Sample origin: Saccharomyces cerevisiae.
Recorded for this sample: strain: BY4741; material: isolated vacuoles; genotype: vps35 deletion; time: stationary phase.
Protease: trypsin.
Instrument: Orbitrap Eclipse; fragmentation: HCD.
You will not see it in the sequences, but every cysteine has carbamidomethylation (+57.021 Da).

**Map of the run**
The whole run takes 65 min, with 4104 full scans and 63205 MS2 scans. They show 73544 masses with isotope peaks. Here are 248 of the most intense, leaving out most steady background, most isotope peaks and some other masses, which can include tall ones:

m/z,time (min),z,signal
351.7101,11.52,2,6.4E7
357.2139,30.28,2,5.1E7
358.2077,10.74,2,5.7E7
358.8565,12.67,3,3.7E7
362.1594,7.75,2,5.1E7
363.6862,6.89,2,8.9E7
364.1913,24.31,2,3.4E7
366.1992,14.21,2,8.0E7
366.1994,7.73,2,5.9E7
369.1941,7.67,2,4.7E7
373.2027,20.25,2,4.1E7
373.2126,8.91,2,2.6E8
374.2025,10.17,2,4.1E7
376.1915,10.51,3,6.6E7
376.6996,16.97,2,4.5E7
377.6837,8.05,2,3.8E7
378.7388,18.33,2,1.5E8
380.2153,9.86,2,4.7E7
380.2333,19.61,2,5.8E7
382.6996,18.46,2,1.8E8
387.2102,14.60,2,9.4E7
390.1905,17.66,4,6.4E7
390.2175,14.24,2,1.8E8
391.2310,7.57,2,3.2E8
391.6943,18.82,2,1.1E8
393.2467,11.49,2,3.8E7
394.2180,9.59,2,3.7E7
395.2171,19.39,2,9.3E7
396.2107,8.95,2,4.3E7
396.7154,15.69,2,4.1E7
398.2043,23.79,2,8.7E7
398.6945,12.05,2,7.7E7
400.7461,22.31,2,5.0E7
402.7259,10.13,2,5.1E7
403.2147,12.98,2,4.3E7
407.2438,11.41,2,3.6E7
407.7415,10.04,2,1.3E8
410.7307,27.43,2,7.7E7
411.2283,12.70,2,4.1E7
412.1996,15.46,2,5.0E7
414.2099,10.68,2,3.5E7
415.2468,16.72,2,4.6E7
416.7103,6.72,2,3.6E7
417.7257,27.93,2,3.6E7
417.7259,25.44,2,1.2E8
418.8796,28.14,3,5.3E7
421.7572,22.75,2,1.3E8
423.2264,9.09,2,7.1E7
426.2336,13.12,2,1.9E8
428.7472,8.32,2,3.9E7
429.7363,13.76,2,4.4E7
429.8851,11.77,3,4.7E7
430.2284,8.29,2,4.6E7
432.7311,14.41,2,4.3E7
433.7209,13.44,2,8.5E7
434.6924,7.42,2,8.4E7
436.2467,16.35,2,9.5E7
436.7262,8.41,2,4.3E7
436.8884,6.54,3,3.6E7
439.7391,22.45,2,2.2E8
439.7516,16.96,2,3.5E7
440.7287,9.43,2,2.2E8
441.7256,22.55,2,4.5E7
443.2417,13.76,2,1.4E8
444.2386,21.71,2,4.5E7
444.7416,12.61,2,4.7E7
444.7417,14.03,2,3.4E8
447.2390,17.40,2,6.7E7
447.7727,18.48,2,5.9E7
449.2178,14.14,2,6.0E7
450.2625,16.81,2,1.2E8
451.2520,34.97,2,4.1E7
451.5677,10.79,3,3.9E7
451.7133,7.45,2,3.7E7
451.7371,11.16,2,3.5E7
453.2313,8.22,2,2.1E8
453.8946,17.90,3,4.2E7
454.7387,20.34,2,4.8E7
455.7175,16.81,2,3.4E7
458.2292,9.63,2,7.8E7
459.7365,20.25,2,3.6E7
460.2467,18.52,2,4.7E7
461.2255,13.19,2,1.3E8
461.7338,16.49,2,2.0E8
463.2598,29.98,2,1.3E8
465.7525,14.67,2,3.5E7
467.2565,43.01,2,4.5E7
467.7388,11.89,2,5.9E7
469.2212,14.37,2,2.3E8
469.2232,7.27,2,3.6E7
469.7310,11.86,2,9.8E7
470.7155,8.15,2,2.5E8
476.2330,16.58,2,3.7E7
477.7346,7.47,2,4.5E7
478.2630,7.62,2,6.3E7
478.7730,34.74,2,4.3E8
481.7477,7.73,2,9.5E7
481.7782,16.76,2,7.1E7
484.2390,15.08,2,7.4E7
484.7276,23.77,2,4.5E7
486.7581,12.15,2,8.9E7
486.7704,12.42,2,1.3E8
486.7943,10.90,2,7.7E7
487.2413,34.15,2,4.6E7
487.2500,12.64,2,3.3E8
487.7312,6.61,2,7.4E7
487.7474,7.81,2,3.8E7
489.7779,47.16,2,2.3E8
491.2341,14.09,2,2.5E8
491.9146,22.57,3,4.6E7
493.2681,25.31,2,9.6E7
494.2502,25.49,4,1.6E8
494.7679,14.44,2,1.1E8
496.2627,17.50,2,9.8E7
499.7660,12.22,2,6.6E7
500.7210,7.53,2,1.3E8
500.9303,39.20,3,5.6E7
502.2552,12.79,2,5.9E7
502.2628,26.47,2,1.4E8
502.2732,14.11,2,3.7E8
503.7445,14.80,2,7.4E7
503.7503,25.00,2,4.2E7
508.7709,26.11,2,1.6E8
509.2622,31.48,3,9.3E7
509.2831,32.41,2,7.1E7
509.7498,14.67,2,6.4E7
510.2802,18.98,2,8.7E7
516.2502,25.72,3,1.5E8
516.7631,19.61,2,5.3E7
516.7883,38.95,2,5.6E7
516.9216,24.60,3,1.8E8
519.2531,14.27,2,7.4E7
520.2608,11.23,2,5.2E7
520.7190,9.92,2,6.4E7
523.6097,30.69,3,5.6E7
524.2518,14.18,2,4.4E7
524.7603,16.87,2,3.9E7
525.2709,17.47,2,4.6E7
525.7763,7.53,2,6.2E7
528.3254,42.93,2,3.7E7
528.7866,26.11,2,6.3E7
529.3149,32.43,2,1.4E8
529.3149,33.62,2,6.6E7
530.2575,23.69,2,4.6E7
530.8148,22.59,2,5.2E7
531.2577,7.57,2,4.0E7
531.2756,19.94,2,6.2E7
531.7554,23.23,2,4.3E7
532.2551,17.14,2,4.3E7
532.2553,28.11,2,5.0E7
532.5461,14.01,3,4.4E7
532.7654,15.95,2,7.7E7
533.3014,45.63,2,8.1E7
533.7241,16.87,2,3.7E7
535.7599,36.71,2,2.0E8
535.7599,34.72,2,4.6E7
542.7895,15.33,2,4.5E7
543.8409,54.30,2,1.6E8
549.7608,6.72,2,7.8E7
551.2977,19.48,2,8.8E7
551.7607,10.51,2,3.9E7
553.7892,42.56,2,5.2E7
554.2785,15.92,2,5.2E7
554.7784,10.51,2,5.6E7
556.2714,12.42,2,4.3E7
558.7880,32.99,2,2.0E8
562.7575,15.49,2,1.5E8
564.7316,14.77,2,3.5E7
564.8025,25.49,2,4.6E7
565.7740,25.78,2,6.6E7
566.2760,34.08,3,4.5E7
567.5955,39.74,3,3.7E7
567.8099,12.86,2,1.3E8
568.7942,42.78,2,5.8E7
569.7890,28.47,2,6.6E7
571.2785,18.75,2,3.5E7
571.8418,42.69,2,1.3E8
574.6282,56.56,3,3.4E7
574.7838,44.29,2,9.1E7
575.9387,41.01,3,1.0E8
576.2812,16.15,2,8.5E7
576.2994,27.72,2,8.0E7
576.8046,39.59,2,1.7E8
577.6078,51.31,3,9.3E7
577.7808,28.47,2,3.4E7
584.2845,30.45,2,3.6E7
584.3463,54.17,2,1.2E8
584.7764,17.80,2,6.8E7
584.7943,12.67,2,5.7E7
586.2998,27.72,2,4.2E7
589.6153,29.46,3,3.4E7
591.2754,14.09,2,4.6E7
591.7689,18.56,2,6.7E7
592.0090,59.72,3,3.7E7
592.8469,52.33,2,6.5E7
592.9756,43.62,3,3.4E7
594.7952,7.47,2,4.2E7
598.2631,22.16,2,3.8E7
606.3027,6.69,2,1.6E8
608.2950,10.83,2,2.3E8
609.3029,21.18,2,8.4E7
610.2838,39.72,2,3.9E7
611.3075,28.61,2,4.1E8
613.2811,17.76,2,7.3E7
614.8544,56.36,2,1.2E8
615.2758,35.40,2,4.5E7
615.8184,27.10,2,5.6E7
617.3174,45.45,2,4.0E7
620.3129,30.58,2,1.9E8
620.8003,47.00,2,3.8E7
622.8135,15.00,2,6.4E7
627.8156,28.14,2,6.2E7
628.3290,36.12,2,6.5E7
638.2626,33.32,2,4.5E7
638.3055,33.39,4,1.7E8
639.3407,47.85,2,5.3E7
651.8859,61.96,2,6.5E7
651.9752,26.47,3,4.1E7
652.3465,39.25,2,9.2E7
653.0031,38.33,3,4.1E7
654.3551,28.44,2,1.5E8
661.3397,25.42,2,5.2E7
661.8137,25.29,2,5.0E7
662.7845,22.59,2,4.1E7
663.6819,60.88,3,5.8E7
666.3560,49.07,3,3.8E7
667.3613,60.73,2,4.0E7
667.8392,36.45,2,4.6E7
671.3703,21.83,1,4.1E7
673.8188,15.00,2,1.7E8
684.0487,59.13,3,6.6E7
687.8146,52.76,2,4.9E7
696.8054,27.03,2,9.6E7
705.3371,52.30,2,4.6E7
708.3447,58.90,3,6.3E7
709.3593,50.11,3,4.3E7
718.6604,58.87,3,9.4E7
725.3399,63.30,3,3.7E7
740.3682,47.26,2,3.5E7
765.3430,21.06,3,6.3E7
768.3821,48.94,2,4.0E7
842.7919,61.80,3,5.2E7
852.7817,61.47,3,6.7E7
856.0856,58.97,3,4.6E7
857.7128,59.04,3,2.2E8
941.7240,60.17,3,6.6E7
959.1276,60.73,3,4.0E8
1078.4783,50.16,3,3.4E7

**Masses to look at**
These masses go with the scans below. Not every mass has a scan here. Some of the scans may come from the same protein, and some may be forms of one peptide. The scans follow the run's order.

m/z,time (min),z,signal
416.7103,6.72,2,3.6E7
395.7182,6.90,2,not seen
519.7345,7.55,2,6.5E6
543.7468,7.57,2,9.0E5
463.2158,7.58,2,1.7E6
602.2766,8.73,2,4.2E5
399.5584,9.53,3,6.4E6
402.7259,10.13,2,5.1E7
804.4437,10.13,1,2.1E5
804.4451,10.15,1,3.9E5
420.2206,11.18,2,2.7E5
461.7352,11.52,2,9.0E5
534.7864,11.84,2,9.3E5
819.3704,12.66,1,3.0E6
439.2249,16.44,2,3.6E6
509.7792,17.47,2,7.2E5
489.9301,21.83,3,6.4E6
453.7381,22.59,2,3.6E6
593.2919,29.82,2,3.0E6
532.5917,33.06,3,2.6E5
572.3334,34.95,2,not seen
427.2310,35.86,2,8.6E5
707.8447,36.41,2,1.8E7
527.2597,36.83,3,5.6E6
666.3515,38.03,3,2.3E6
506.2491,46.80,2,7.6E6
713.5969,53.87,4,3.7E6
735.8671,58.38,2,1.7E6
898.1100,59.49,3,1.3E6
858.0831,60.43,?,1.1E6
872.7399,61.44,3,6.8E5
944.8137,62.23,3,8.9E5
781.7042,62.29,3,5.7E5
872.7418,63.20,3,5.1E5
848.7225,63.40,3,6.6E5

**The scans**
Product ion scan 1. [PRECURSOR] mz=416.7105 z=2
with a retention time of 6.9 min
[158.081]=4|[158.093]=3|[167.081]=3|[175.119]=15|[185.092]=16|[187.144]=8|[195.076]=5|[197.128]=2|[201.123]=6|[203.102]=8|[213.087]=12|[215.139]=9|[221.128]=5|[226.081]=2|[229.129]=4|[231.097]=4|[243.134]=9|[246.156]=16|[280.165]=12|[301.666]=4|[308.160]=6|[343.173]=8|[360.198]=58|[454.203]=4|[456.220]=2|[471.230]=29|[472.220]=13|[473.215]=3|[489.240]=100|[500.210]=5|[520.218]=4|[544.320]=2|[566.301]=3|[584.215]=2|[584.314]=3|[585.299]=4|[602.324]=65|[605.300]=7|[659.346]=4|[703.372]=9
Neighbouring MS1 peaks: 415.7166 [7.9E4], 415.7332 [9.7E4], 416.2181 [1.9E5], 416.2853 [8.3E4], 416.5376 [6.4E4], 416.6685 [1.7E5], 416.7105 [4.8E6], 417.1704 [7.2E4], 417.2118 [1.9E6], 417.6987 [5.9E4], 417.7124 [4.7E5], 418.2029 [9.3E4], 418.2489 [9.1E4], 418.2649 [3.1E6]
Peptide call: ETLENAR (almost certain)
Fragment assignments: 175.119 = y1, 246.156 = y2, 360.198 = y3, 489.240 = y4, 602.324 = y5, 301.666 = y5^2, 703.372 = y6, 231.097 = b2, 158.093 = y1-NH3, 229.129 = y2-NH3, 343.173 = y3-NH3, 471.230 = y4-H2O, 584.314 = y5-H2O, 585.299 = y5-NH3, 213.087 = b2-H2O, 203.102 = a2, 187.144 = int(TL-CO), 197.128 = int(TL-H2O), 215.139 = int(TL), 243.134 = int(LE)

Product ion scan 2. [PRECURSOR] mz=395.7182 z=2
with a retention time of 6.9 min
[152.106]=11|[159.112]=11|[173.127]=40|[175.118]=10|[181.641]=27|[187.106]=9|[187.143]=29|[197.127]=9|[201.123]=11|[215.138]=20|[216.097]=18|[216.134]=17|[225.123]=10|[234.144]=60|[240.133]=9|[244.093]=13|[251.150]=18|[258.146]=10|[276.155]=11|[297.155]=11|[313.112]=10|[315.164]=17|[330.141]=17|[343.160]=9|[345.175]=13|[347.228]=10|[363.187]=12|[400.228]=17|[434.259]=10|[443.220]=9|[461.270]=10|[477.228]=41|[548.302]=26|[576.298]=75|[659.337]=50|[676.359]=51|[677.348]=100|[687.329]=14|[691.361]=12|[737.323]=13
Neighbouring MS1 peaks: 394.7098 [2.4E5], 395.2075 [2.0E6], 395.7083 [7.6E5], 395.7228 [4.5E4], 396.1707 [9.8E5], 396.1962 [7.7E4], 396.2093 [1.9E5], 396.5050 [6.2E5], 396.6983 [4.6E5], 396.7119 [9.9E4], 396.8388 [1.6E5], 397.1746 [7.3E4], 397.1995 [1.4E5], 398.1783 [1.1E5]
Peptide call: LTVNESK (highly likely)
Fragment assignments: 234.144 = y2, 363.187 = y3, 477.228 = y4, 576.298 = y5, 677.348 = y6, 215.138 = b2, 216.134 = y2-H2O, 345.175 = y3-H2O, 659.337 = y6-H2O, 197.127 = b2-H2O, 187.143 = a2, 173.127 = int(TV-CO), 201.123 = int(TV), 216.097 = int(NE-CO), 244.093 = int(NE), 297.155 = int(TVN-H2O), 315.164 = int(TVN), 343.160 = int(VNE)

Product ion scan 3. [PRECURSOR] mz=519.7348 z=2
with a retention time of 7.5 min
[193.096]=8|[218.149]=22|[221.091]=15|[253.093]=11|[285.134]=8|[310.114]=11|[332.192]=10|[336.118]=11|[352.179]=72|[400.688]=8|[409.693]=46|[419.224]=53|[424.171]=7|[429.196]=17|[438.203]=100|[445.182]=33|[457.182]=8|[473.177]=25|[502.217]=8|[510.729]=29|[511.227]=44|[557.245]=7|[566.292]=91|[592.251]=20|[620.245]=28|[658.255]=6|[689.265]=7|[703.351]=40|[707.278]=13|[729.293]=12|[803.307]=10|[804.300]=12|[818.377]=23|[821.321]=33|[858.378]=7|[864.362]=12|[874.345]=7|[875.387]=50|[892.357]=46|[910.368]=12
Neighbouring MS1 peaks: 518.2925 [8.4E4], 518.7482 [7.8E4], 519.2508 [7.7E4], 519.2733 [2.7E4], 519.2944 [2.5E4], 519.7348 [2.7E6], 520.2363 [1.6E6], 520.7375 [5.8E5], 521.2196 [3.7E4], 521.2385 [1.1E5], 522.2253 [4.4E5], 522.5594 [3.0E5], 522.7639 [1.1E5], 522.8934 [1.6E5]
Peptide call: YGDHFSNAK (almost certain)
Fragment assignments: 218.149 = y2, 332.192 = y3, 419.224 = y4, 566.292 = y5, 703.351 = y6, 352.179 = y6^2, 818.377 = y7, 409.693 = y7^2, 438.203 = y8^2, 221.091 = b2, 336.118 = b3, 473.177 = b4, 620.245 = b5, 707.278 = b6, 821.321 = b7, 892.357 = b8, 400.688 = y7-H2O^2, 858.378 = y8-NH3, 429.196 = y8-H2O^2, 689.265 = b6-H2O, 803.307 = b7-H2O, 804.300 = b7-NH3, 874.345 = b8-H2O, 193.096 = a2, 445.182 = a4, 592.251 = a5, 864.362 = a8, 510.729 = parent-H2O^2, 511.227 = parent-NH3^2, 253.093 = int(DH), 285.134 = int(HF), 310.114 = int(GDH), 457.182 = int(GDHF)

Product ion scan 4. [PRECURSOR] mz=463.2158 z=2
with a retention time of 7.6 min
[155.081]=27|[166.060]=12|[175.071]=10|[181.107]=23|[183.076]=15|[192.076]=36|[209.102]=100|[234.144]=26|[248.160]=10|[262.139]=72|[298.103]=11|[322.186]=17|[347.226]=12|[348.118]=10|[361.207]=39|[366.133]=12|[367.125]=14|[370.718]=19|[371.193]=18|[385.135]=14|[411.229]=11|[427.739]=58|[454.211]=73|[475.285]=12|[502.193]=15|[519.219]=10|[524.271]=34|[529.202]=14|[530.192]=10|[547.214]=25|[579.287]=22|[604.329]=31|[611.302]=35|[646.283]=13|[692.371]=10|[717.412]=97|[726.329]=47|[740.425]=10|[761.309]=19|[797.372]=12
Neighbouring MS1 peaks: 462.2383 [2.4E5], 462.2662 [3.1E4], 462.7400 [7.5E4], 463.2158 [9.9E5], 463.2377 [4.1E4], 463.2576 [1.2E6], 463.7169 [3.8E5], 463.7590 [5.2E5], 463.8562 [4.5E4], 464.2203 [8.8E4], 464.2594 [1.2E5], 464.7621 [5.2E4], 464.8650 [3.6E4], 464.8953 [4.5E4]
Peptide call: QADSYVDK (almost certain)
Fragment assignments: 262.139 = y2, 361.207 = y3, 524.271 = y4, 611.302 = y5, 726.329 = y6, 797.372 = y7, 183.076 = b2-NH3, 298.103 = b3-NH3, 385.135 = b4-NH3, 547.214 = b5-H2O, 646.283 = b6-H2O, 761.309 = b7-H2O, 454.211 = parent-H2O^2

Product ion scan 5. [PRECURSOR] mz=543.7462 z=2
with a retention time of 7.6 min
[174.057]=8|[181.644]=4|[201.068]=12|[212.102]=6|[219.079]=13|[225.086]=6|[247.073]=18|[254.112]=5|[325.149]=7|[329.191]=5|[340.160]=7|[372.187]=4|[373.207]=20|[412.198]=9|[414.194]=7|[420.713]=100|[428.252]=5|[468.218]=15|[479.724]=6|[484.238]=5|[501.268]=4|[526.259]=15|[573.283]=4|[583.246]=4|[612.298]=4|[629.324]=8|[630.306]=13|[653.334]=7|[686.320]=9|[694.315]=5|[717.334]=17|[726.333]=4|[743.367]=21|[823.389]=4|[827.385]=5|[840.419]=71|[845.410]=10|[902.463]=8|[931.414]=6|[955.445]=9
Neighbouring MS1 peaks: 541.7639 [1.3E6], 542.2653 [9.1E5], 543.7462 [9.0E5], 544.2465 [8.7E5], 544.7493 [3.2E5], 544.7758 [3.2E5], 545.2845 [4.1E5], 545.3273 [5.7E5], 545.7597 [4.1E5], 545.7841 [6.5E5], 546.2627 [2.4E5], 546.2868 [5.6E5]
Peptide call: MDPNQQPEK (almost certain)
Fragment assignments: 373.207 = y3, 501.268 = y4, 629.324 = y5, 743.367 = y6, 372.187 = y6^2, 840.419 = y7, 420.713 = y7^2, 955.445 = y8, 247.073 = b2, 484.238 = y4-NH3, 612.298 = y5-NH3, 726.333 = y6-NH3, 823.389 = y7-NH3, 412.198 = y7-NH3^2, 219.079 = a2, 212.102 = int(PN), 340.160 = int(PNQ), 468.218 = int(PNQQ), 694.315 = int(PNQQPE)

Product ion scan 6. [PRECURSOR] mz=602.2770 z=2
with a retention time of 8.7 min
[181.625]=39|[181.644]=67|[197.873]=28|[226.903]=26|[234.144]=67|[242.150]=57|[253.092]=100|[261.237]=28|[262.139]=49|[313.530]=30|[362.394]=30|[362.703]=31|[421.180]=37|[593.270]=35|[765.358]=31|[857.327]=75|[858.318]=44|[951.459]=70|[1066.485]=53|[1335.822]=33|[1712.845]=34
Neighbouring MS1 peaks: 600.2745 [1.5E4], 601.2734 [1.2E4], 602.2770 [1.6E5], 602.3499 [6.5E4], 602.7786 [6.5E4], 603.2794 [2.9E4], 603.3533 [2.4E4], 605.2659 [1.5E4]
Peptide call: HDSVTSDDISK (almost certain)
Fragment assignments: 234.144 = y2, 765.358 = y7, 951.459 = y9, 1066.485 = y10, 253.092 = b2, 857.327 = b8, 421.180 = b4-H2O, 593.270 = parent-H2O^2

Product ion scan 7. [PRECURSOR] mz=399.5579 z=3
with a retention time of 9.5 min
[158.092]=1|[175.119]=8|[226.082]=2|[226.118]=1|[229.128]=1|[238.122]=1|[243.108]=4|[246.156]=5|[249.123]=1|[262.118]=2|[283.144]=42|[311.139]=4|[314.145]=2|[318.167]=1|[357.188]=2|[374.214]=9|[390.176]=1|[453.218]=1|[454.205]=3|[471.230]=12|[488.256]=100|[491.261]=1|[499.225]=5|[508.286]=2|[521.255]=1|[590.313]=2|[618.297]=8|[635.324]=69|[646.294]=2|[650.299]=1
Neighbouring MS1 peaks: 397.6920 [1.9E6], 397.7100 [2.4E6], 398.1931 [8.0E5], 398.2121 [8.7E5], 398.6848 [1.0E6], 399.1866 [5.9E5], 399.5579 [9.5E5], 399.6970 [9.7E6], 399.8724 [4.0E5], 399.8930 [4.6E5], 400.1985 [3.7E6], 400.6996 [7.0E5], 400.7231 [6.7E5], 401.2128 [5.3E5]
Peptide call: KIEHVTDLNK (about even)
Fragment assignments: 590.313 = y5, 508.286 = b4, 491.261 = b4-NH3

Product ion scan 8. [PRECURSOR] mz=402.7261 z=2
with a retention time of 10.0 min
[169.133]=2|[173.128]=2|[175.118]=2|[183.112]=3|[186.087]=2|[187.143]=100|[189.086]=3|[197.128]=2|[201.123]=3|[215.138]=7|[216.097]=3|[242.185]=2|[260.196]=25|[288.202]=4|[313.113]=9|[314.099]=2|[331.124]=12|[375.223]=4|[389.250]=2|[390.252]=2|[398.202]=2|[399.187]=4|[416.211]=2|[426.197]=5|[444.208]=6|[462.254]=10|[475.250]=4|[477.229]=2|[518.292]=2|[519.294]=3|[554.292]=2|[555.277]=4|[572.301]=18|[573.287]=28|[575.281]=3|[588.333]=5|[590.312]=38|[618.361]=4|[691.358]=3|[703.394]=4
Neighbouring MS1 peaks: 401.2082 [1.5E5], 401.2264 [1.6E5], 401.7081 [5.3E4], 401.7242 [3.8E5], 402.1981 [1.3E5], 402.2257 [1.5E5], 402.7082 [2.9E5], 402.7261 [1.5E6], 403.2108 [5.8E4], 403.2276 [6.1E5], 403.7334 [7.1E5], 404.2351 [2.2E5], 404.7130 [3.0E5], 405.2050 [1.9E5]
Peptide call: TIQSDIK (almost certain)
Fragment assignments: 260.196 = y2, 375.223 = y3, 462.254 = y4, 590.312 = y5, 703.394 = y6, 215.138 = b2, 242.185 = y2-H2O, 572.301 = y5-H2O, 573.287 = y5-NH3, 197.128 = b2-H2O, 187.143 = a2, 216.097 = int(QS), 313.113 = int(QSD-H2O), 331.124 = int(QSD), 444.208 = int(IQSD)

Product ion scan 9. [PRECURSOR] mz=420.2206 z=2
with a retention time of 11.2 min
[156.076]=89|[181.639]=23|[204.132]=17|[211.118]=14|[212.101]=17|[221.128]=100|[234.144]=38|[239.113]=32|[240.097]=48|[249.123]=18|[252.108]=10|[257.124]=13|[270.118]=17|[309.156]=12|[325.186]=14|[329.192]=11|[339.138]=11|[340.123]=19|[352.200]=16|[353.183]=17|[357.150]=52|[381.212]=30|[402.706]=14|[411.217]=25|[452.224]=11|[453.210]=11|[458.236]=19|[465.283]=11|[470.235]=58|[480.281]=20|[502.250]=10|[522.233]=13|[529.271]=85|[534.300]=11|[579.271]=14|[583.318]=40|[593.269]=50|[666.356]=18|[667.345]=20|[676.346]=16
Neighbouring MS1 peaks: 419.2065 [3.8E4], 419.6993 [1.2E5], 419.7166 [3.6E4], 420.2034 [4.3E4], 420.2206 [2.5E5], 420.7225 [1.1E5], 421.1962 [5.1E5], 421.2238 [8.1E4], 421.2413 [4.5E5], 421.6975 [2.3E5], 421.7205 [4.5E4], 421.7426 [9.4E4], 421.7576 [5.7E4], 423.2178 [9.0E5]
Peptide call: QQLLSNH (almost certain)
Fragment assignments: 156.076 = y1, 270.118 = y2, 357.150 = y3, 470.235 = y4, 583.318 = y5, 257.124 = b2, 252.108 = y2-H2O, 339.138 = y3-H2O, 340.123 = y3-NH3, 452.224 = y4-H2O, 453.210 = y4-NH3, 239.113 = b2-H2O, 240.097 = b2-NH3, 352.200 = b3-H2O, 353.183 = b3-NH3, 465.283 = b4-H2O, 666.356 = b6-H2O, 667.345 = b6-NH3, 411.217 = parent-H2O^2

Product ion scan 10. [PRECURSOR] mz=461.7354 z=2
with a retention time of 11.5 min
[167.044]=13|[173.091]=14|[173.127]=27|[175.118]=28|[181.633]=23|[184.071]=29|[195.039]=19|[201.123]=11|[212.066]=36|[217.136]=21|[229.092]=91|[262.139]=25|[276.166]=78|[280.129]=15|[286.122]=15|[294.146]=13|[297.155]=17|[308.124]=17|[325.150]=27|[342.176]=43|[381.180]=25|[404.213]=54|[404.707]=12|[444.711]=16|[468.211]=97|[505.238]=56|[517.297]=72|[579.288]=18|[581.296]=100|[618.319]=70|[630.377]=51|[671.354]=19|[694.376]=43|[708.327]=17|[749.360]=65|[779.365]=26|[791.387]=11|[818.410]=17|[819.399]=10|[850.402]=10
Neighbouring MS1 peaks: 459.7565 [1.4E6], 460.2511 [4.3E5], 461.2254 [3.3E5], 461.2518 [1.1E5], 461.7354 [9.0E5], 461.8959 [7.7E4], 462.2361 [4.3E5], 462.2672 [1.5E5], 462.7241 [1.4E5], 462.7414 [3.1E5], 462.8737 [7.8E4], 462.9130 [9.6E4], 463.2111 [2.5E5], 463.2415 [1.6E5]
Peptide call: NNLLSSM[Oxidation]K (almost certain)
Fragment assignments: 294.146 = y2, 381.180 = y3, 468.211 = y4, 581.296 = y5, 694.376 = y6, 404.707 = y7^2, 229.092 = b2, 342.176 = b3, 404.213 = y4-CH4SO, 517.297 = y5-CH4SO, 630.377 = y6-CH4SO, 791.387 = y7-NH3, 212.066 = b2-NH3, 325.150 = b3-NH3
Probable co-eluting peptide: ATMLNDTR (2+), giving 173.091 = b2, 175.118 = y1, 276.166 = y2, 505.238 = y4, 618.319 = y5, 749.360 = y6, 850.402 = y7

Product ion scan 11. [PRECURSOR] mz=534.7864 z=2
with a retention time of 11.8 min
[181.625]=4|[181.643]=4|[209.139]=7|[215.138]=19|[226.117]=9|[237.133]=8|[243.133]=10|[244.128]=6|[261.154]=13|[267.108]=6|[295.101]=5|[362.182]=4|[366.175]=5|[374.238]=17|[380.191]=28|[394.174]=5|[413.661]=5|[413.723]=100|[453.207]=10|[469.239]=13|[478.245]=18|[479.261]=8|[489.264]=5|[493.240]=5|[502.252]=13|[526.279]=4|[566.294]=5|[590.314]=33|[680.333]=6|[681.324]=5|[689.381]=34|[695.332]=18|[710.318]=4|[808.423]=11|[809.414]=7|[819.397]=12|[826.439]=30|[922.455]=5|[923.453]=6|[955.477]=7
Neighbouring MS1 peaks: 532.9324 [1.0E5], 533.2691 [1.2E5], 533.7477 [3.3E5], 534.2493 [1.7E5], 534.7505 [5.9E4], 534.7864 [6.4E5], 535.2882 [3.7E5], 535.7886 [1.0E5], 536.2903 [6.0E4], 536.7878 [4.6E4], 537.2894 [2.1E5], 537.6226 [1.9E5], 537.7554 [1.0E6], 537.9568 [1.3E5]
Peptide call: IEHVTDLNK (almost certain)
Fragment assignments: 261.154 = y2, 374.238 = y3, 489.264 = y4, 590.314 = y5, 689.381 = y6, 826.439 = y7, 413.723 = y7^2, 955.477 = y8, 478.245 = y8^2, 243.133 = b2, 380.191 = b3, 479.261 = b4, 695.332 = b6, 808.423 = b7, 922.455 = b8, 244.128 = y2-NH3, 809.414 = y7-NH3, 469.239 = y8-H2O^2, 362.182 = b3-H2O, 215.138 = a2, 209.139 = int(HV-CO), 237.133 = int(HV), 267.108 = int(EH), 366.175 = int(EHV), 453.207 = int(HVTD), 923.453 = b8 M+1

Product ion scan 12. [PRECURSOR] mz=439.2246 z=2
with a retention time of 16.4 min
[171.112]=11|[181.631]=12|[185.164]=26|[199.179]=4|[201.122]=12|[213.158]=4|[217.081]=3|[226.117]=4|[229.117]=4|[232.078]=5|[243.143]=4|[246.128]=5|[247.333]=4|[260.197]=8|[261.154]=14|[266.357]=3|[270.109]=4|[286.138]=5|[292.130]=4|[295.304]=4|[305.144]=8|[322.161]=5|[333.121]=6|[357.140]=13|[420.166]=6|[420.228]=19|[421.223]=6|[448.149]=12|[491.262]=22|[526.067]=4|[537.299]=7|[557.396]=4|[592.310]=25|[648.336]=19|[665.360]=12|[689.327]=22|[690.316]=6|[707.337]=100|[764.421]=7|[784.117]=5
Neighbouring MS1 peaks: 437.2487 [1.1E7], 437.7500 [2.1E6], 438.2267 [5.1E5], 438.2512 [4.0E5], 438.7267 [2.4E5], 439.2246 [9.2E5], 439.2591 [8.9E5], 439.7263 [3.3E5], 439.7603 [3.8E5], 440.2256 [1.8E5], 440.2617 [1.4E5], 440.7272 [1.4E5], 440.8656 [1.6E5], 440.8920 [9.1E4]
Peptide call: GLDTACIK (almost certain)
Fragment assignments: 260.197 = y2, 420.228 = y3, 491.262 = y4, 592.310 = y5, 707.337 = y6, 171.112 = b2, 286.138 = b3, 689.327 = y6-H2O, 690.316 = y6-NH3, 201.122 = int(LD-CO), 217.081 = int(DT), 229.117 = int(LD), 333.121 = int(TAC), 448.149 = int(DTAC)

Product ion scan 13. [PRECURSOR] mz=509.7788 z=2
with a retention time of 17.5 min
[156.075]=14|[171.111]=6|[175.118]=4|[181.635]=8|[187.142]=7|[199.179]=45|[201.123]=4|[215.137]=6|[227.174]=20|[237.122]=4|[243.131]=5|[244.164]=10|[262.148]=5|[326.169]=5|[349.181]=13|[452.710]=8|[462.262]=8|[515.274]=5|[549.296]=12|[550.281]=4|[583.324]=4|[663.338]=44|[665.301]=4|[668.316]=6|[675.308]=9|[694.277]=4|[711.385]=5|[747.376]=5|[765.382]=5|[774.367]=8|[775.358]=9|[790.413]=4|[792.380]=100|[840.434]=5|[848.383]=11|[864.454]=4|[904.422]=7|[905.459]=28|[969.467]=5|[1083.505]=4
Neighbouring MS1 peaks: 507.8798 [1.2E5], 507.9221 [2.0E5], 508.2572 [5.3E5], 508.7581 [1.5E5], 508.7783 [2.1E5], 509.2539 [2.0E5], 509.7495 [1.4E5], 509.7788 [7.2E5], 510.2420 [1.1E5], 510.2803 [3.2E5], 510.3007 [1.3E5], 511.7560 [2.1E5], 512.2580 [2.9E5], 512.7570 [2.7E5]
Peptide call: ILENSISSR (almost certain)
Fragment assignments: 175.118 = y1, 262.148 = y2, 349.181 = y3, 462.262 = y4, 549.296 = y5, 663.338 = y6, 792.380 = y7, 905.459 = y8, 227.174 = b2, 774.367 = y7-H2O, 775.358 = y7-NH3, 199.179 = a2, 201.123 = int(SI), 215.137 = int(LE-CO), 243.131 = int(LE)

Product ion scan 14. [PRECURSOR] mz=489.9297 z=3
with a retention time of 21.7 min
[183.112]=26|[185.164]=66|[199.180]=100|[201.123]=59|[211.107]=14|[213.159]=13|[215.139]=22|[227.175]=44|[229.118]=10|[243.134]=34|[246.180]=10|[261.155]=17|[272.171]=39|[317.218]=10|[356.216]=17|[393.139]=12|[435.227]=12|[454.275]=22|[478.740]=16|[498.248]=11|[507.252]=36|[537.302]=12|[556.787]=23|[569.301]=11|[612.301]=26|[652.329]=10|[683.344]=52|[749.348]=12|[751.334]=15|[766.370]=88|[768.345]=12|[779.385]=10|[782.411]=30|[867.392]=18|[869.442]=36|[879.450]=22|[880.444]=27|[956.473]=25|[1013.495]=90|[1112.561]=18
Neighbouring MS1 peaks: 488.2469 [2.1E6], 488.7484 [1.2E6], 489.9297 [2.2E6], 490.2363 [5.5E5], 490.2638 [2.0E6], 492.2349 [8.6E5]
Peptide call: ILEVGSSVNDHAVK (almost certain)
Fragment assignments: 246.180 = y2, 317.218 = y3, 454.275 = y4, 569.301 = y5, 683.344 = y6, 782.411 = y7, 869.442 = y8, 435.227 = y8^2, 956.473 = y9, 478.740 = y9^2, 1013.495 = y10, 507.252 = y10^2, 1112.561 = y11, 556.787 = y11^2, 227.175 = b2, 356.216 = b3, 498.248 = y10-H2O^2, 612.301 = y12-H2O^2, 652.329 = b13-H2O^2, 199.180 = a2, 201.123 = int(EV-CO), 211.107 = int(EV-H2O), 215.139 = int(LE-CO), 229.118 = int(EV), 243.134 = int(LE)

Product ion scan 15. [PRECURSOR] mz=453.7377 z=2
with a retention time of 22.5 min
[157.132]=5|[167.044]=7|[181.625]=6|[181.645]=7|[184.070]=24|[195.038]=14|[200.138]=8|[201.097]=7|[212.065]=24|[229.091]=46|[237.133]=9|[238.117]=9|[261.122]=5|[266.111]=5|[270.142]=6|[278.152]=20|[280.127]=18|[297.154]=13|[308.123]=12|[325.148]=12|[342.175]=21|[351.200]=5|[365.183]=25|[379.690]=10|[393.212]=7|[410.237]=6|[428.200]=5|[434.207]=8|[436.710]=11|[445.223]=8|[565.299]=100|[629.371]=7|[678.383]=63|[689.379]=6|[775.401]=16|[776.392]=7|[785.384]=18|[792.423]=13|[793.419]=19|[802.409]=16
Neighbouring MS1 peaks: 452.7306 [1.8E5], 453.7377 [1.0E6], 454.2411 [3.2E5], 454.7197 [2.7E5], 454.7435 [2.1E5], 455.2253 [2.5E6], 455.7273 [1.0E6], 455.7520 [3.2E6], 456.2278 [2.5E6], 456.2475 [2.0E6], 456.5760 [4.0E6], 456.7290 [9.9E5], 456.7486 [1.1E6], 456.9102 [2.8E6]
Against scan 10, the neutral mass is about 16.00 Da lighter. Recurring here: that scan's b2 and b3. Moved by the same mass: that scan's y2 to 278.152, y3 to 365.183, y5 to 565.299, y6 to 678.383.
Peptide call: NNLLSSMK (almost certain)
Fragment assignments: 278.152 = y2, 365.183 = y3, 565.299 = y5, 678.383 = y6, 792.423 = y7, 229.091 = b2, 342.175 = b3, 261.122 = y2-NH3, 434.207 = y4-H2O, 775.401 = y7-NH3, 212.065 = b2-NH3, 325.148 = b3-NH3, 201.097 = a2, 445.223 = parent-NH3^2

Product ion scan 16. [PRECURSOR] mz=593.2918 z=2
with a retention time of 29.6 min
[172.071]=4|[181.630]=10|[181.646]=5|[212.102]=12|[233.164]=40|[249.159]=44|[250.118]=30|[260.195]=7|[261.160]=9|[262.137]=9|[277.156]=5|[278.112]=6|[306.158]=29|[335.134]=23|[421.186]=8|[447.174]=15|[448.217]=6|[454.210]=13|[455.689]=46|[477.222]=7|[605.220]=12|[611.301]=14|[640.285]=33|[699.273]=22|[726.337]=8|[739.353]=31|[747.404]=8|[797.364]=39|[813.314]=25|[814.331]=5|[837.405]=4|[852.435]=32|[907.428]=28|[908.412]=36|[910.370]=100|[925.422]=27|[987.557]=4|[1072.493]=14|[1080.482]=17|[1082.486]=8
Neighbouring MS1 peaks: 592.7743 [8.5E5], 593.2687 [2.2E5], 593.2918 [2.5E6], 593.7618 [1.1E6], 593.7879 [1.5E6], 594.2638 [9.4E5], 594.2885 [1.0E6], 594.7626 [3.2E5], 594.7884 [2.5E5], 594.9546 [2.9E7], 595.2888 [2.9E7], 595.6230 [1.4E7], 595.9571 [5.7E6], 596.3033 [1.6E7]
Relative to scan 4, this peptide measures about 260.15 Da heavier. Shared peaks include scan 4's y2, y5, y6 and y7.
Peptide call: LFQADSYVDK (almost certain)
Fragment assignments: 262.137 = y2, 611.301 = y5, 306.158 = y5^2, 726.337 = y6, 797.364 = y7, 925.422 = y8, 1072.493 = y9, 261.160 = b2, 908.412 = y8-NH3, 454.210 = y8-H2O^2, 907.428 = b8-NH3, 233.164 = a2

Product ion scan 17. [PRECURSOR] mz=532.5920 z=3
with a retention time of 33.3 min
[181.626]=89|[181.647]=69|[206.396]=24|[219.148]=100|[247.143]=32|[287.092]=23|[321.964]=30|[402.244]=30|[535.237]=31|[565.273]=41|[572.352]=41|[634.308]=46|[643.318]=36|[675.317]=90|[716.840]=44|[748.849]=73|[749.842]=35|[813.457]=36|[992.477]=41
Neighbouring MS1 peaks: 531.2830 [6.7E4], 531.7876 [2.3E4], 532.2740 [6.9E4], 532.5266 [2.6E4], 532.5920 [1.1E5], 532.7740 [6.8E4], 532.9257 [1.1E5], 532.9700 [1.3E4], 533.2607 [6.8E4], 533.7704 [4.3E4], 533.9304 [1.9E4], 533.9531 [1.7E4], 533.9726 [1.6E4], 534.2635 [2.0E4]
Peptide call: VFYGHDASM[Oxidation]GLNLR (highly likely)
Fragment assignments: 402.244 = y3, 572.352 = y5, 992.477 = y9, 565.273 = y10^2, 675.317 = y12^2, 748.849 = y13^2, 247.143 = b2, 813.457 = y8-CH4SO, 643.318 = y12-CH4SO^2, 219.148 = a2

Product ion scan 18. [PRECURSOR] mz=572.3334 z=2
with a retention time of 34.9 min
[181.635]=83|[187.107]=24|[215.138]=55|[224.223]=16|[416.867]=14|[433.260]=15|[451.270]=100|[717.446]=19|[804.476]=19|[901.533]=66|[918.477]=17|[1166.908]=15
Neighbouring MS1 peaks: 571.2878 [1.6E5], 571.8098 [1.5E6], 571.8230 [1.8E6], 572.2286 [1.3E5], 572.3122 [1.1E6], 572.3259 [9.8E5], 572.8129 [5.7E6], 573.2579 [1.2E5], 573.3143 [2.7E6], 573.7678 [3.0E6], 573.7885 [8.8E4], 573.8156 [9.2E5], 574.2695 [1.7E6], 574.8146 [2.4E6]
Peptide call: LEPSTIASVVK (highly likely)
Fragment assignments: 717.446 = y7, 804.476 = y8, 901.533 = y9, 451.270 = y9^2, 215.138 = a2, 187.107 = int(SV)

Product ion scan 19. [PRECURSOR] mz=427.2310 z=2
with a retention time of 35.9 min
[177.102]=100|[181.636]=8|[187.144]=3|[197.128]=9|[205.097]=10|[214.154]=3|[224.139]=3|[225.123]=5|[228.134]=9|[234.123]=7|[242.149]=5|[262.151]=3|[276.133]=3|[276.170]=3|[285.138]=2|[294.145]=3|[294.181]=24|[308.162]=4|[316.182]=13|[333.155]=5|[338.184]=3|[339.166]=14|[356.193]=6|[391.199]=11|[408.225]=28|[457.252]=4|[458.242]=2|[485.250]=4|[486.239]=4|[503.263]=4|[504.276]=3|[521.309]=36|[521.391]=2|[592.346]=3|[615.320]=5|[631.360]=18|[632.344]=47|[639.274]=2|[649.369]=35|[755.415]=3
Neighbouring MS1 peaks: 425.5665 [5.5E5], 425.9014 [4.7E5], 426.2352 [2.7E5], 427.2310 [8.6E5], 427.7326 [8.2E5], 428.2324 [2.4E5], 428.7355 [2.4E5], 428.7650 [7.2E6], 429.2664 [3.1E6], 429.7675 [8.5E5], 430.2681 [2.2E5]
Peptide call: GFQLNFK (highly likely)
Fragment assignments: 294.181 = y2, 408.225 = y3, 521.309 = y4, 649.369 = y5, 205.097 = b2, 333.155 = b3, 276.170 = y2-H2O, 391.199 = y3-NH3, 504.276 = y4-NH3, 632.344 = y5-NH3, 177.102 = a2, 214.154 = int(QL-CO), 228.134 = int(LN), 242.149 = int(QL), 276.133 = int(FQ), 356.193 = int(QLN), 503.263 = int(FQLN)

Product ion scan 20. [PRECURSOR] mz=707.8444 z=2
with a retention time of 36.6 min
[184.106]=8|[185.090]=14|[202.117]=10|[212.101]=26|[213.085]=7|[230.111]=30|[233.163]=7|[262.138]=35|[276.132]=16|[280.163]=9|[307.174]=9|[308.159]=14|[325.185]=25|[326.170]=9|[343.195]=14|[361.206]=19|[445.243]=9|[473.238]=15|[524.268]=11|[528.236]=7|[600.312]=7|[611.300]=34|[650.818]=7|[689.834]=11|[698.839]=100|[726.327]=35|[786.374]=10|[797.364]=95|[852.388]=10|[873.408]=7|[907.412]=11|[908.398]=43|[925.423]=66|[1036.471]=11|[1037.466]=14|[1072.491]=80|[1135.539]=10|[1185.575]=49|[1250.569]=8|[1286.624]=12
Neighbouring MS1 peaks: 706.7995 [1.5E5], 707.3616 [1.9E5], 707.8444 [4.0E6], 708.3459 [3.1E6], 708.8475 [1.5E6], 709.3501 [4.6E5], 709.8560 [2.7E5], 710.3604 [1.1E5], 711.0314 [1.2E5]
Against scan 16, this peptide measures about 229.11 Da heavier. Recurring here: that scan's y2, y5, y6, y7, y8 and y9.
Peptide call: QTLFQADSYVDK (almost certain)
Fragment assignments: 262.138 = y2, 361.206 = y3, 524.268 = y4, 611.300 = y5, 726.327 = y6, 797.364 = y7, 925.423 = y8, 1072.491 = y9, 1185.575 = y10, 1286.624 = y11, 230.111 = b2, 343.195 = b3, 907.412 = y8-H2O, 908.398 = y8-NH3, 528.236 = y9-NH3^2, 212.101 = b2-H2O, 213.085 = b2-NH3, 325.185 = b3-H2O, 326.170 = b3-NH3, 473.238 = b4-NH3, 600.312 = b5-H2O, 786.374 = b7-H2O, 873.408 = b8-H2O, 1036.471 = b9-H2O, 1135.539 = b10-H2O, 1250.569 = b11-H2O, 202.117 = a2, 698.839 = parent-H2O^2, 276.132 = int(FQ)

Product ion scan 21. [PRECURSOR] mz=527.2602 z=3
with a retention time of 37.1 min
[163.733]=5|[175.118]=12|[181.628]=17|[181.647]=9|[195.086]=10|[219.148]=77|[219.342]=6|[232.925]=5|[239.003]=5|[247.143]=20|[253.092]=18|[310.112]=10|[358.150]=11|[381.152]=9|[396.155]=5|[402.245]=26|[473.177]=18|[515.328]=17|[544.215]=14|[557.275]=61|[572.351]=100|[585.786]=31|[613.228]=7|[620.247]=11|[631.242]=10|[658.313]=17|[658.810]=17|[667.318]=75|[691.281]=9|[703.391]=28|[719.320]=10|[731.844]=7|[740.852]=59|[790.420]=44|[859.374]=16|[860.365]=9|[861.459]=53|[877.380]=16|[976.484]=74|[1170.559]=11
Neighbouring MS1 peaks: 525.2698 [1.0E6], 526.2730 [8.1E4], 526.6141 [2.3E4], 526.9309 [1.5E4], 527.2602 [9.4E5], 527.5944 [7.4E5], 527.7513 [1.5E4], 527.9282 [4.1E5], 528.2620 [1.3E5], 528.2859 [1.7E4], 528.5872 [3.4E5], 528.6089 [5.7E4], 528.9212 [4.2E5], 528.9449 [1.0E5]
Relative to scan 17, the neutral mass is about 16.00 Da lighter. Recurring here: that scan's b2, y3 and y5. Shifted by that mass, divided by the ion's charge: scan 17's y9 to 976.484, y10^2 to 557.275, y12^2 to 667.318, y13^2 to 740.852.
Peptide call: VFYGHDASMGLNLR (almost certain)
Fragment assignments: 175.118 = y1, 402.245 = y3, 515.328 = y4, 572.351 = y5, 703.391 = y6, 790.420 = y7, 861.459 = y8, 976.484 = y9, 557.275 = y10^2, 1170.559 = y11, 585.786 = y11^2, 667.318 = y12^2, 740.852 = y13^2, 247.143 = b2, 719.320 = b6, 877.380 = b8, 658.313 = y12-H2O^2, 658.810 = y12-NH3^2, 731.844 = y13-H2O^2, 859.374 = b8-H2O, 219.148 = a2, 195.086 = int(GH), 253.092 = int(HD), 310.112 = int(GHD), 358.150 = int(YGH), 381.152 = int(GHDA), 473.177 = int(YGHD)

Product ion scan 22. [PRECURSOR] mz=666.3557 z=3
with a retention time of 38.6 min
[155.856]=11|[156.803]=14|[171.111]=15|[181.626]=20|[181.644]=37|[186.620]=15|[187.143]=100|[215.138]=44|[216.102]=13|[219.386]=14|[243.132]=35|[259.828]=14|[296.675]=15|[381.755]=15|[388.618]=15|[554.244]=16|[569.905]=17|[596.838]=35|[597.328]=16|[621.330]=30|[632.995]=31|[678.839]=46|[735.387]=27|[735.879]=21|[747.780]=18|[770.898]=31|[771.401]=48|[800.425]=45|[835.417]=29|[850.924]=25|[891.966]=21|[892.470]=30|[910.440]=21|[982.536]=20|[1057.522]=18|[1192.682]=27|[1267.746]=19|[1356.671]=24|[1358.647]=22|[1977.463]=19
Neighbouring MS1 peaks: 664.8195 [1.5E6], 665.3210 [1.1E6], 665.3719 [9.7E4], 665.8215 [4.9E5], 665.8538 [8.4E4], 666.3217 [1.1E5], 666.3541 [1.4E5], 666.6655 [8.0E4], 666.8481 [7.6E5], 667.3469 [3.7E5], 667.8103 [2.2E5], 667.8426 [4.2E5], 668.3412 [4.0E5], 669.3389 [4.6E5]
Peptide call: unknown

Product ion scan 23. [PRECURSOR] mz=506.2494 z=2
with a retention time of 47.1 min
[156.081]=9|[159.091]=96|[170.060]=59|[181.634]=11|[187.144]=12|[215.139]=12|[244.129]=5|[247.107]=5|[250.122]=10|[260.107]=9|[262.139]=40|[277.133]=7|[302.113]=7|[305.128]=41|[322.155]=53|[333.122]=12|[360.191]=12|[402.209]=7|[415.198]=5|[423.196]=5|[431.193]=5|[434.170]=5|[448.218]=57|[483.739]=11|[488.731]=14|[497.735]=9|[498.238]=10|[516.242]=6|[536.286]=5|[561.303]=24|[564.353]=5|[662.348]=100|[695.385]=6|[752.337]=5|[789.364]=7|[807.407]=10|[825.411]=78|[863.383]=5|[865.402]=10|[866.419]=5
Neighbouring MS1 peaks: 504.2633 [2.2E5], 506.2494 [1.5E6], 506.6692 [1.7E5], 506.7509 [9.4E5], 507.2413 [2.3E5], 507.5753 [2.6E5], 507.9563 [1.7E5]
Peptide call: WYTLWDK (almost certain)
Fragment assignments: 262.139 = y2, 448.218 = y3, 561.303 = y4, 662.348 = y5, 825.411 = y6, 244.129 = y2-H2O, 431.193 = y3-NH3, 807.407 = y6-H2O, 322.155 = a2, 497.735 = parent-NH3^2, 187.144 = int(TL-CO), 215.139 = int(TL), 302.113 = int(WD), 415.198 = int(LWD), 516.242 = int(TLWD), 159.091 = imm W, 498.238 = parent-NH3^2 M+1

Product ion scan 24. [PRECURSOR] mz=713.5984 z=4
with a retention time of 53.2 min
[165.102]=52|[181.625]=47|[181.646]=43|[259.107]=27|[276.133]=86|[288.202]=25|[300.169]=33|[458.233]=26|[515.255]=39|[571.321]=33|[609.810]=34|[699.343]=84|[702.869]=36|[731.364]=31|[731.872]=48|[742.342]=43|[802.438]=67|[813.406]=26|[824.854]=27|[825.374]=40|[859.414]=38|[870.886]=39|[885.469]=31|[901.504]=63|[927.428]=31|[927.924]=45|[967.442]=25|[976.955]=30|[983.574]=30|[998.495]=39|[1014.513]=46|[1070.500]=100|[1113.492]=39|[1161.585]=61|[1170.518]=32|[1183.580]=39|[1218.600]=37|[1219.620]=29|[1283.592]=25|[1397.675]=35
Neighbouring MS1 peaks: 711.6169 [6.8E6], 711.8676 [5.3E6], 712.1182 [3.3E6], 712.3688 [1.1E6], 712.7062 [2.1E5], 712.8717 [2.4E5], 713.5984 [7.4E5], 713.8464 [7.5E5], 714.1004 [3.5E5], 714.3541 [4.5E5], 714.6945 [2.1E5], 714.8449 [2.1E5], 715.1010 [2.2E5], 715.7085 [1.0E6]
Peptide call: no reliable match

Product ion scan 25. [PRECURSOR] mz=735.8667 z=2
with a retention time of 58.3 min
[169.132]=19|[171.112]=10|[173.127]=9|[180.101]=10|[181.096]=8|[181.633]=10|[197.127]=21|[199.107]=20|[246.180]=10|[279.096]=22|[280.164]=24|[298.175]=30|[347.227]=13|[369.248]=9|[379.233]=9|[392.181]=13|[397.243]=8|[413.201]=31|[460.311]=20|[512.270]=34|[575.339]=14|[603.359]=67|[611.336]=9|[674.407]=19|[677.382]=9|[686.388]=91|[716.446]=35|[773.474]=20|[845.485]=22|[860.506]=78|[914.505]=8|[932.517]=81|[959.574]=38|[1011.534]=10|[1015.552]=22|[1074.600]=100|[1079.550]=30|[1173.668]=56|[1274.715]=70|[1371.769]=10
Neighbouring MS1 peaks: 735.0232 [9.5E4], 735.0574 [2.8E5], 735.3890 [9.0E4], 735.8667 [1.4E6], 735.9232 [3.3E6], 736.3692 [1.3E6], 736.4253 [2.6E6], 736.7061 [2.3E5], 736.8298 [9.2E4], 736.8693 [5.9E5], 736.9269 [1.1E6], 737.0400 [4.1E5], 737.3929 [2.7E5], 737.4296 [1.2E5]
Peptide call: YDIM[Oxidation]SELPAFIR (almost certain)
Fragment assignments: 603.359 = y5, 716.446 = y6, 845.485 = y7, 932.517 = y8, 1079.550 = y9, 279.096 = b2, 392.181 = b3, 914.505 = y8-H2O, 1015.552 = y9-CH4SO

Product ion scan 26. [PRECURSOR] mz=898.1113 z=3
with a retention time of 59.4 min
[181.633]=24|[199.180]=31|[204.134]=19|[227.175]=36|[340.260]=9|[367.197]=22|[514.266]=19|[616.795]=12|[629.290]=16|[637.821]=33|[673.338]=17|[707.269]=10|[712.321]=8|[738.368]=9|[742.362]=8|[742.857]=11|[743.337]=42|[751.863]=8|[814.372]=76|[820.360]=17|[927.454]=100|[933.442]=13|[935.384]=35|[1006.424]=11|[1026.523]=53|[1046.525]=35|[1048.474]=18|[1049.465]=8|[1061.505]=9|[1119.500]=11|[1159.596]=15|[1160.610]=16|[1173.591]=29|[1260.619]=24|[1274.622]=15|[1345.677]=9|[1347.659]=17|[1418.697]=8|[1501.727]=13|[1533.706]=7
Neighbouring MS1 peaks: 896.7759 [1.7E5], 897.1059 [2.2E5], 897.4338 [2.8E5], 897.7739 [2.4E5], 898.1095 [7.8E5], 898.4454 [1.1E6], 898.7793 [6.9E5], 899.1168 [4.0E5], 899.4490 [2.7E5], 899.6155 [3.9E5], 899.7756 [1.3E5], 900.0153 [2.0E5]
Peptide call: IIIPHDADGNIDASSFVIANDFYGK (almost certain)
Fragment assignments: 204.134 = y2, 367.197 = y3, 514.266 = y4, 629.290 = y5, 743.337 = y6, 814.372 = y7, 927.454 = y8, 1026.523 = y9, 1173.591 = y10, 1260.619 = y11, 1347.659 = y12, 1418.697 = y13, 1533.706 = y14, 227.175 = b2, 340.260 = b3, 1046.525 = b10, 1159.596 = b11, 1274.622 = b12, 637.821 = b12^2, 1345.677 = b13, 673.338 = b13^2, 1119.500 = y21-H2O^2, 1501.727 = b15-H2O, 751.863 = b15-NH3^2, 199.180 = a2

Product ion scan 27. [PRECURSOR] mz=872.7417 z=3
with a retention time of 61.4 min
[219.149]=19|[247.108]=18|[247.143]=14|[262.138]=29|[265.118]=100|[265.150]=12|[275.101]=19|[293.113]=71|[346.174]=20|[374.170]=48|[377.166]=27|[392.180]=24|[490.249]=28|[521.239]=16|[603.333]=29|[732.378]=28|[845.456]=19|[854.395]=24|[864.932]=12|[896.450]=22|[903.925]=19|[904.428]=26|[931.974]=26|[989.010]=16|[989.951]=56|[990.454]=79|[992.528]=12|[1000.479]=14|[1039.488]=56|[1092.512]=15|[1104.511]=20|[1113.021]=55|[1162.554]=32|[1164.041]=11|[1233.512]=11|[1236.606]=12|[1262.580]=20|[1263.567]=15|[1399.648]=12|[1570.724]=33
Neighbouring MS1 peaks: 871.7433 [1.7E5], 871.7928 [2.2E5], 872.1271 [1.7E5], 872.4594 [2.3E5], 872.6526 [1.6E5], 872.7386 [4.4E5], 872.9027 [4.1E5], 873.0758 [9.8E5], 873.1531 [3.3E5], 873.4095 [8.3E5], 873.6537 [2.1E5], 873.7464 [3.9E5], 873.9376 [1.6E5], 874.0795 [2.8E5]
Peptide call: EYVFVGDVHGNYDEFIELIDDK (almost certain)
Fragment assignments: 262.138 = y2, 377.166 = y3, 490.249 = y4, 603.333 = y5, 732.378 = y6, 845.456 = y7, 992.528 = y8, 1236.606 = y10, 1399.648 = y11, 1570.724 = y13, 854.395 = y14^2, 903.925 = y15^2, 989.951 = y17^2, 1039.488 = y18^2, 1113.021 = y19^2, 1162.554 = y20^2, 293.113 = b2, 392.180 = b3, 1104.511 = y19-NH3^2, 275.101 = b2-H2O, 374.170 = b3-H2O, 521.239 = b4-H2O, 265.118 = a2, 219.149 = int(VF-CO), 247.143 = int(VF), 904.428 = y15^2 M+1, 990.454 = y17^2 M+1

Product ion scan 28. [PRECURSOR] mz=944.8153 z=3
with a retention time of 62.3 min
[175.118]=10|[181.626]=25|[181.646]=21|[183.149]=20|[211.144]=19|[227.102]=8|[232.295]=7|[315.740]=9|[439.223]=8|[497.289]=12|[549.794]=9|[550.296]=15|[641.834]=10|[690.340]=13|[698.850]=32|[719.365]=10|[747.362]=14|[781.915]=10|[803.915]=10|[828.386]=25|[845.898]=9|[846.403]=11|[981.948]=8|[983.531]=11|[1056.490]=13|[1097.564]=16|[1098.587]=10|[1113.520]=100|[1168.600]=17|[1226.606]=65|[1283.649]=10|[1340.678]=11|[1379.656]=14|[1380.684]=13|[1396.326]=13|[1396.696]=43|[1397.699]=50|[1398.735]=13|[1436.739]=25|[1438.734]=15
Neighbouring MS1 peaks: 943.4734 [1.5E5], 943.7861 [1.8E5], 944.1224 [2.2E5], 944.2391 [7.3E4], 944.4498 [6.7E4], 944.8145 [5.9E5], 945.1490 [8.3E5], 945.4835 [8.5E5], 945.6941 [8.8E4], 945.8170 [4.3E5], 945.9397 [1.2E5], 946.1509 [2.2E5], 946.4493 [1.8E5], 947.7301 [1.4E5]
Peptide call: VIFHPEFLNANNPILGLDYDEFVR (almost certain)
Fragment assignments: 175.118 = y1, 550.296 = y4, 828.386 = y6, 1056.490 = y8, 1113.520 = y9, 1226.606 = y10, 1436.739 = y12, 497.289 = b4, 983.531 = b8, 1097.564 = b9, 1168.600 = b10, 641.834 = b11^2, 1396.696 = b12, 698.850 = b12^2, 803.915 = b14^2, 1379.656 = b12-NH3, 690.340 = b12-NH3^2, 183.149 = int(PI-CO), 211.144 = int(PI), 227.102 = int(PE), 1397.699 = b12 M+1

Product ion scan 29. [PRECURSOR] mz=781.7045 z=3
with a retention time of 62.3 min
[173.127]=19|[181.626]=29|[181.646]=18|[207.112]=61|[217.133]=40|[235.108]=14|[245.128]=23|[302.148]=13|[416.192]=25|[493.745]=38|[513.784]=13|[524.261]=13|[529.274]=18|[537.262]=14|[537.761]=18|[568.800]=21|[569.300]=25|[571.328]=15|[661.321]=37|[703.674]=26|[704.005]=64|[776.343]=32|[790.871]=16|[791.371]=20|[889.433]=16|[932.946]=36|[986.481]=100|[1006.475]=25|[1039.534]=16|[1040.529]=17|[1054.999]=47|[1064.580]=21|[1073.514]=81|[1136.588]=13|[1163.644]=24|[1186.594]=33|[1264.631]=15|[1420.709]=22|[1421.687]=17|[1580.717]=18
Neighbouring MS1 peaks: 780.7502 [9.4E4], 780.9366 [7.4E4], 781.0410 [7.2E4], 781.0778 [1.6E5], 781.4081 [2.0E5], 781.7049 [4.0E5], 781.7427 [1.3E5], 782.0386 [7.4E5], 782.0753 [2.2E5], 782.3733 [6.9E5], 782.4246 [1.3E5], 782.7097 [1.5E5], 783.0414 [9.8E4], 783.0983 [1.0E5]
Peptide call: AYPFGNICSFLSPLDHWYR (almost certain)
Fragment assignments: 524.261 = y3, 661.321 = y4, 776.343 = y5, 889.433 = y6, 986.481 = y7, 493.745 = y7^2, 1073.514 = y8, 537.262 = y8^2, 1186.594 = y9, 1420.709 = y11, 1580.717 = y12, 790.871 = y12^2, 932.946 = y15^2, 1006.475 = y16^2, 1054.999 = y17^2, 703.674 = y17^3, 235.108 = b2, 207.112 = a2, 217.133 = int(PF-CO), 245.128 = int(PF), 302.148 = int(PFG), 416.192 = int(PFGN), 529.274 = int(PFGNI), 537.761 = y8^2 M+1, 704.005 = y17^3 M+1, 791.371 = y12^2 M+1

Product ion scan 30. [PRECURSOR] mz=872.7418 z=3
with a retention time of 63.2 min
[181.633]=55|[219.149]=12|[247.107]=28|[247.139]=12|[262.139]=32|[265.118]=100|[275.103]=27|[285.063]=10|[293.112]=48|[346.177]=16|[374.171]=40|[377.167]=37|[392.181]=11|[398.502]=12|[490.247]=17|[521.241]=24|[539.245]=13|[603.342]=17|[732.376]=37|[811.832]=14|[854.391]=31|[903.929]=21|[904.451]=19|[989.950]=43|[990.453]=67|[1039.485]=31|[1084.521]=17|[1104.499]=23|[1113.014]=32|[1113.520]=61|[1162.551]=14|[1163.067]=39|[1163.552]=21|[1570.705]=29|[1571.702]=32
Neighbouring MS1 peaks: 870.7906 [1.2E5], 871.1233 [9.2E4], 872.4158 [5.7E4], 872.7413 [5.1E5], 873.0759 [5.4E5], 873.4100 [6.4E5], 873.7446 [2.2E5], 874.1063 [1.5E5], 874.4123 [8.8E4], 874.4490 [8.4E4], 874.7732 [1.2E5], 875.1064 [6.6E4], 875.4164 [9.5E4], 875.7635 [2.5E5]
The same precursor as scan 27, but 2 min later. The peaks in common include that scan's y6, y13, y14^2, y15^2, y17^2, y18^2, y19^2 and y20^2.
Peptide call: EYVFVGDVHGNYDEFIELIDDK (almost certain)
Fragment assignments: 262.139 = y2, 377.167 = y3, 490.247 = y4, 603.342 = y5, 732.376 = y6, 1570.705 = y13, 854.391 = y14^2, 903.929 = y15^2, 989.950 = y17^2, 1039.485 = y18^2, 1113.014 = y19^2, 1162.551 = y20^2, 293.112 = b2, 392.181 = b3, 539.245 = b4, 1104.499 = y19-NH3^2, 275.103 = b2-H2O, 374.171 = b3-H2O, 521.241 = b4-H2O, 265.118 = a2, 990.453 = y17^2 M+1, 1113.520 = y19^2 M+1, 1571.702 = y13 M+1

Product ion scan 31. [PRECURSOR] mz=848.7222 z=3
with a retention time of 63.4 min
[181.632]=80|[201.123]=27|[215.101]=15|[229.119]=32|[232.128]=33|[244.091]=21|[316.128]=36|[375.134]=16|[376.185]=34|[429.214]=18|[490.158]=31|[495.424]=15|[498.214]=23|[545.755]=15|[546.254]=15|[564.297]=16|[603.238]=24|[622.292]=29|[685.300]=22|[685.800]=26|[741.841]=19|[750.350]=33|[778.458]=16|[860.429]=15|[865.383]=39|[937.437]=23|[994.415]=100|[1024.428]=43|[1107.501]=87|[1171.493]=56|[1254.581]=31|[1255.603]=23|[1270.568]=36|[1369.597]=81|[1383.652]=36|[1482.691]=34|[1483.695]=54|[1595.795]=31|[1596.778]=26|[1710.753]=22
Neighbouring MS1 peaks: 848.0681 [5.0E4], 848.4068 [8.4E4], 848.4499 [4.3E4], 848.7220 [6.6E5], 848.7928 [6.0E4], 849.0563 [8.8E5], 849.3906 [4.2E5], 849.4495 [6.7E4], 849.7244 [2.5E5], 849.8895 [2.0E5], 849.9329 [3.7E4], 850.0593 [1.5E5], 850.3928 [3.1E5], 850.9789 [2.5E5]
Peptide call: HVEQQQDELFDLLDQMDVEVN (almost certain)
Fragment assignments: 232.128 = y2, 622.292 = b5, 750.350 = b6, 865.383 = b7, 994.415 = b8, 1107.501 = b9, 1254.581 = b10, 1369.597 = b11, 685.300 = b11^2, 1482.691 = b12, 741.841 = b12^2, 215.101 = y2-NH3, 201.123 = int(VE-CO), 229.119 = int(VE), 244.091 = int(QD), 375.134 = int(DQM), 376.185 = int(LFD), 490.158 = int(DQMD), 685.800 = b11^2 M+1, 1483.695 = b12 M+1

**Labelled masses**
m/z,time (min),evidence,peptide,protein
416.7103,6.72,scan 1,ETLENAR,VTI1
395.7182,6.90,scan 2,LTVNESK,MUK1
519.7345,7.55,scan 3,YGDHFSNAK,PPN2
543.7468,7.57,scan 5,MDPNQQPEK,HSP78
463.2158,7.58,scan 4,QADSYVDK,VTI1
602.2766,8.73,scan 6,HDSVTSDDISK,HSP78
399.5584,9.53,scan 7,KIEHVTDLNK (uncertain),"PPN2, if the peptide is right"
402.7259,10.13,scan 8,TIQSDIK,VTI1
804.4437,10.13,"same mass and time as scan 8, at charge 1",TIQSDIK,VTI1
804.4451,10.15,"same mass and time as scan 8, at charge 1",TIQSDIK,VTI1
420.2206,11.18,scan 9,QQLLSNH,VTI1
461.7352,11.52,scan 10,NNLLSSM[Oxidation]K,PPN2
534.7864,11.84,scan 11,IEHVTDLNK,PPN2
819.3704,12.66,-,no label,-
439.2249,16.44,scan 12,GLDTACIK,PPN2
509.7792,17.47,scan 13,ILENSISSR,MUK1
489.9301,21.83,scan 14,ILEVGSSVNDHAVK,YLR225C
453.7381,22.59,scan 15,NNLLSSMK,PPN2
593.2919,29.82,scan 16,LFQADSYVDK,VTI1
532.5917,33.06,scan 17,VFYGHDASM[Oxidation]GLNLR,PPN2
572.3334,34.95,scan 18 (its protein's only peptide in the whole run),LEPSTIASVVK,RGD2 (rests on one peptide)
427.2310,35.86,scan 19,GFQLNFK,YLR225C (or a close relative)
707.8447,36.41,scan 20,QTLFQADSYVDK,VTI1
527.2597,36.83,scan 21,VFYGHDASMGLNLR,PPN2
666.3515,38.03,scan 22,no label,-
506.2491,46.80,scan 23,WYTLWDK,PPN2
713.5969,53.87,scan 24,no label,-
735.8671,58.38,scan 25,YDIM[Oxidation]SELPAFIR,YLR225C
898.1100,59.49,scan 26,IIIPHDADGNIDASSFVIANDFYGK,MNN11
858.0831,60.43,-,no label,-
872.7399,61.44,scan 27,EYVFVGDVHGNYDEFIELIDDK,PPN2
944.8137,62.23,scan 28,VIFHPEFLNANNPILGLDYDEFVR,GSY1
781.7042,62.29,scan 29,AYPFGNICSFLSPLDHWYR,GUP1
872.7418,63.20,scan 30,EYVFVGDVHGNYDEFIELIDDK,PPN2
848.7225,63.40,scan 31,HVEQQQDELFDLLDQMDVEVN,VTI1

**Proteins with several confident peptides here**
- Scans 1, 4, 8, 9, 16, 20 and 31: 7 peptides of t-SNARE VTI1 (VTI1, Q04338). These scans cover residues 40-60, 82-88, 118-124 and 160-178 of its 217 residues.
- Scans 2 and 13: 2 peptides of Protein MUK1 (MUK1, Q02866). These scans cover residues 421-436 of its 612 residues.
- Scans 3, 10, 11, 12, 15, 17, 21, 23, 27 and 30: 7 peptides of Zinc-dependent endopolyphosphatase (PPN2, P40152). These scans cover residues 53-83, 257-286 and 291-306 of its 326 residues. Scan 7 may belong here too.
- Scans 5 and 6: 2 peptides of Heat shock protein 78, mitochondrial (HSP78, P33416). These scans cover residues 87-95 and 464-474 of its 811 residues.
- Scans 14, 19 and 25: 3 peptides of Uncharacterized SVF1-like protein YLR225C (YLR225C, Q05948). These scans cover residues 97-103, 311-324 and 359-370 of its 407 residues. 1 of the peptides could also come from a close relative.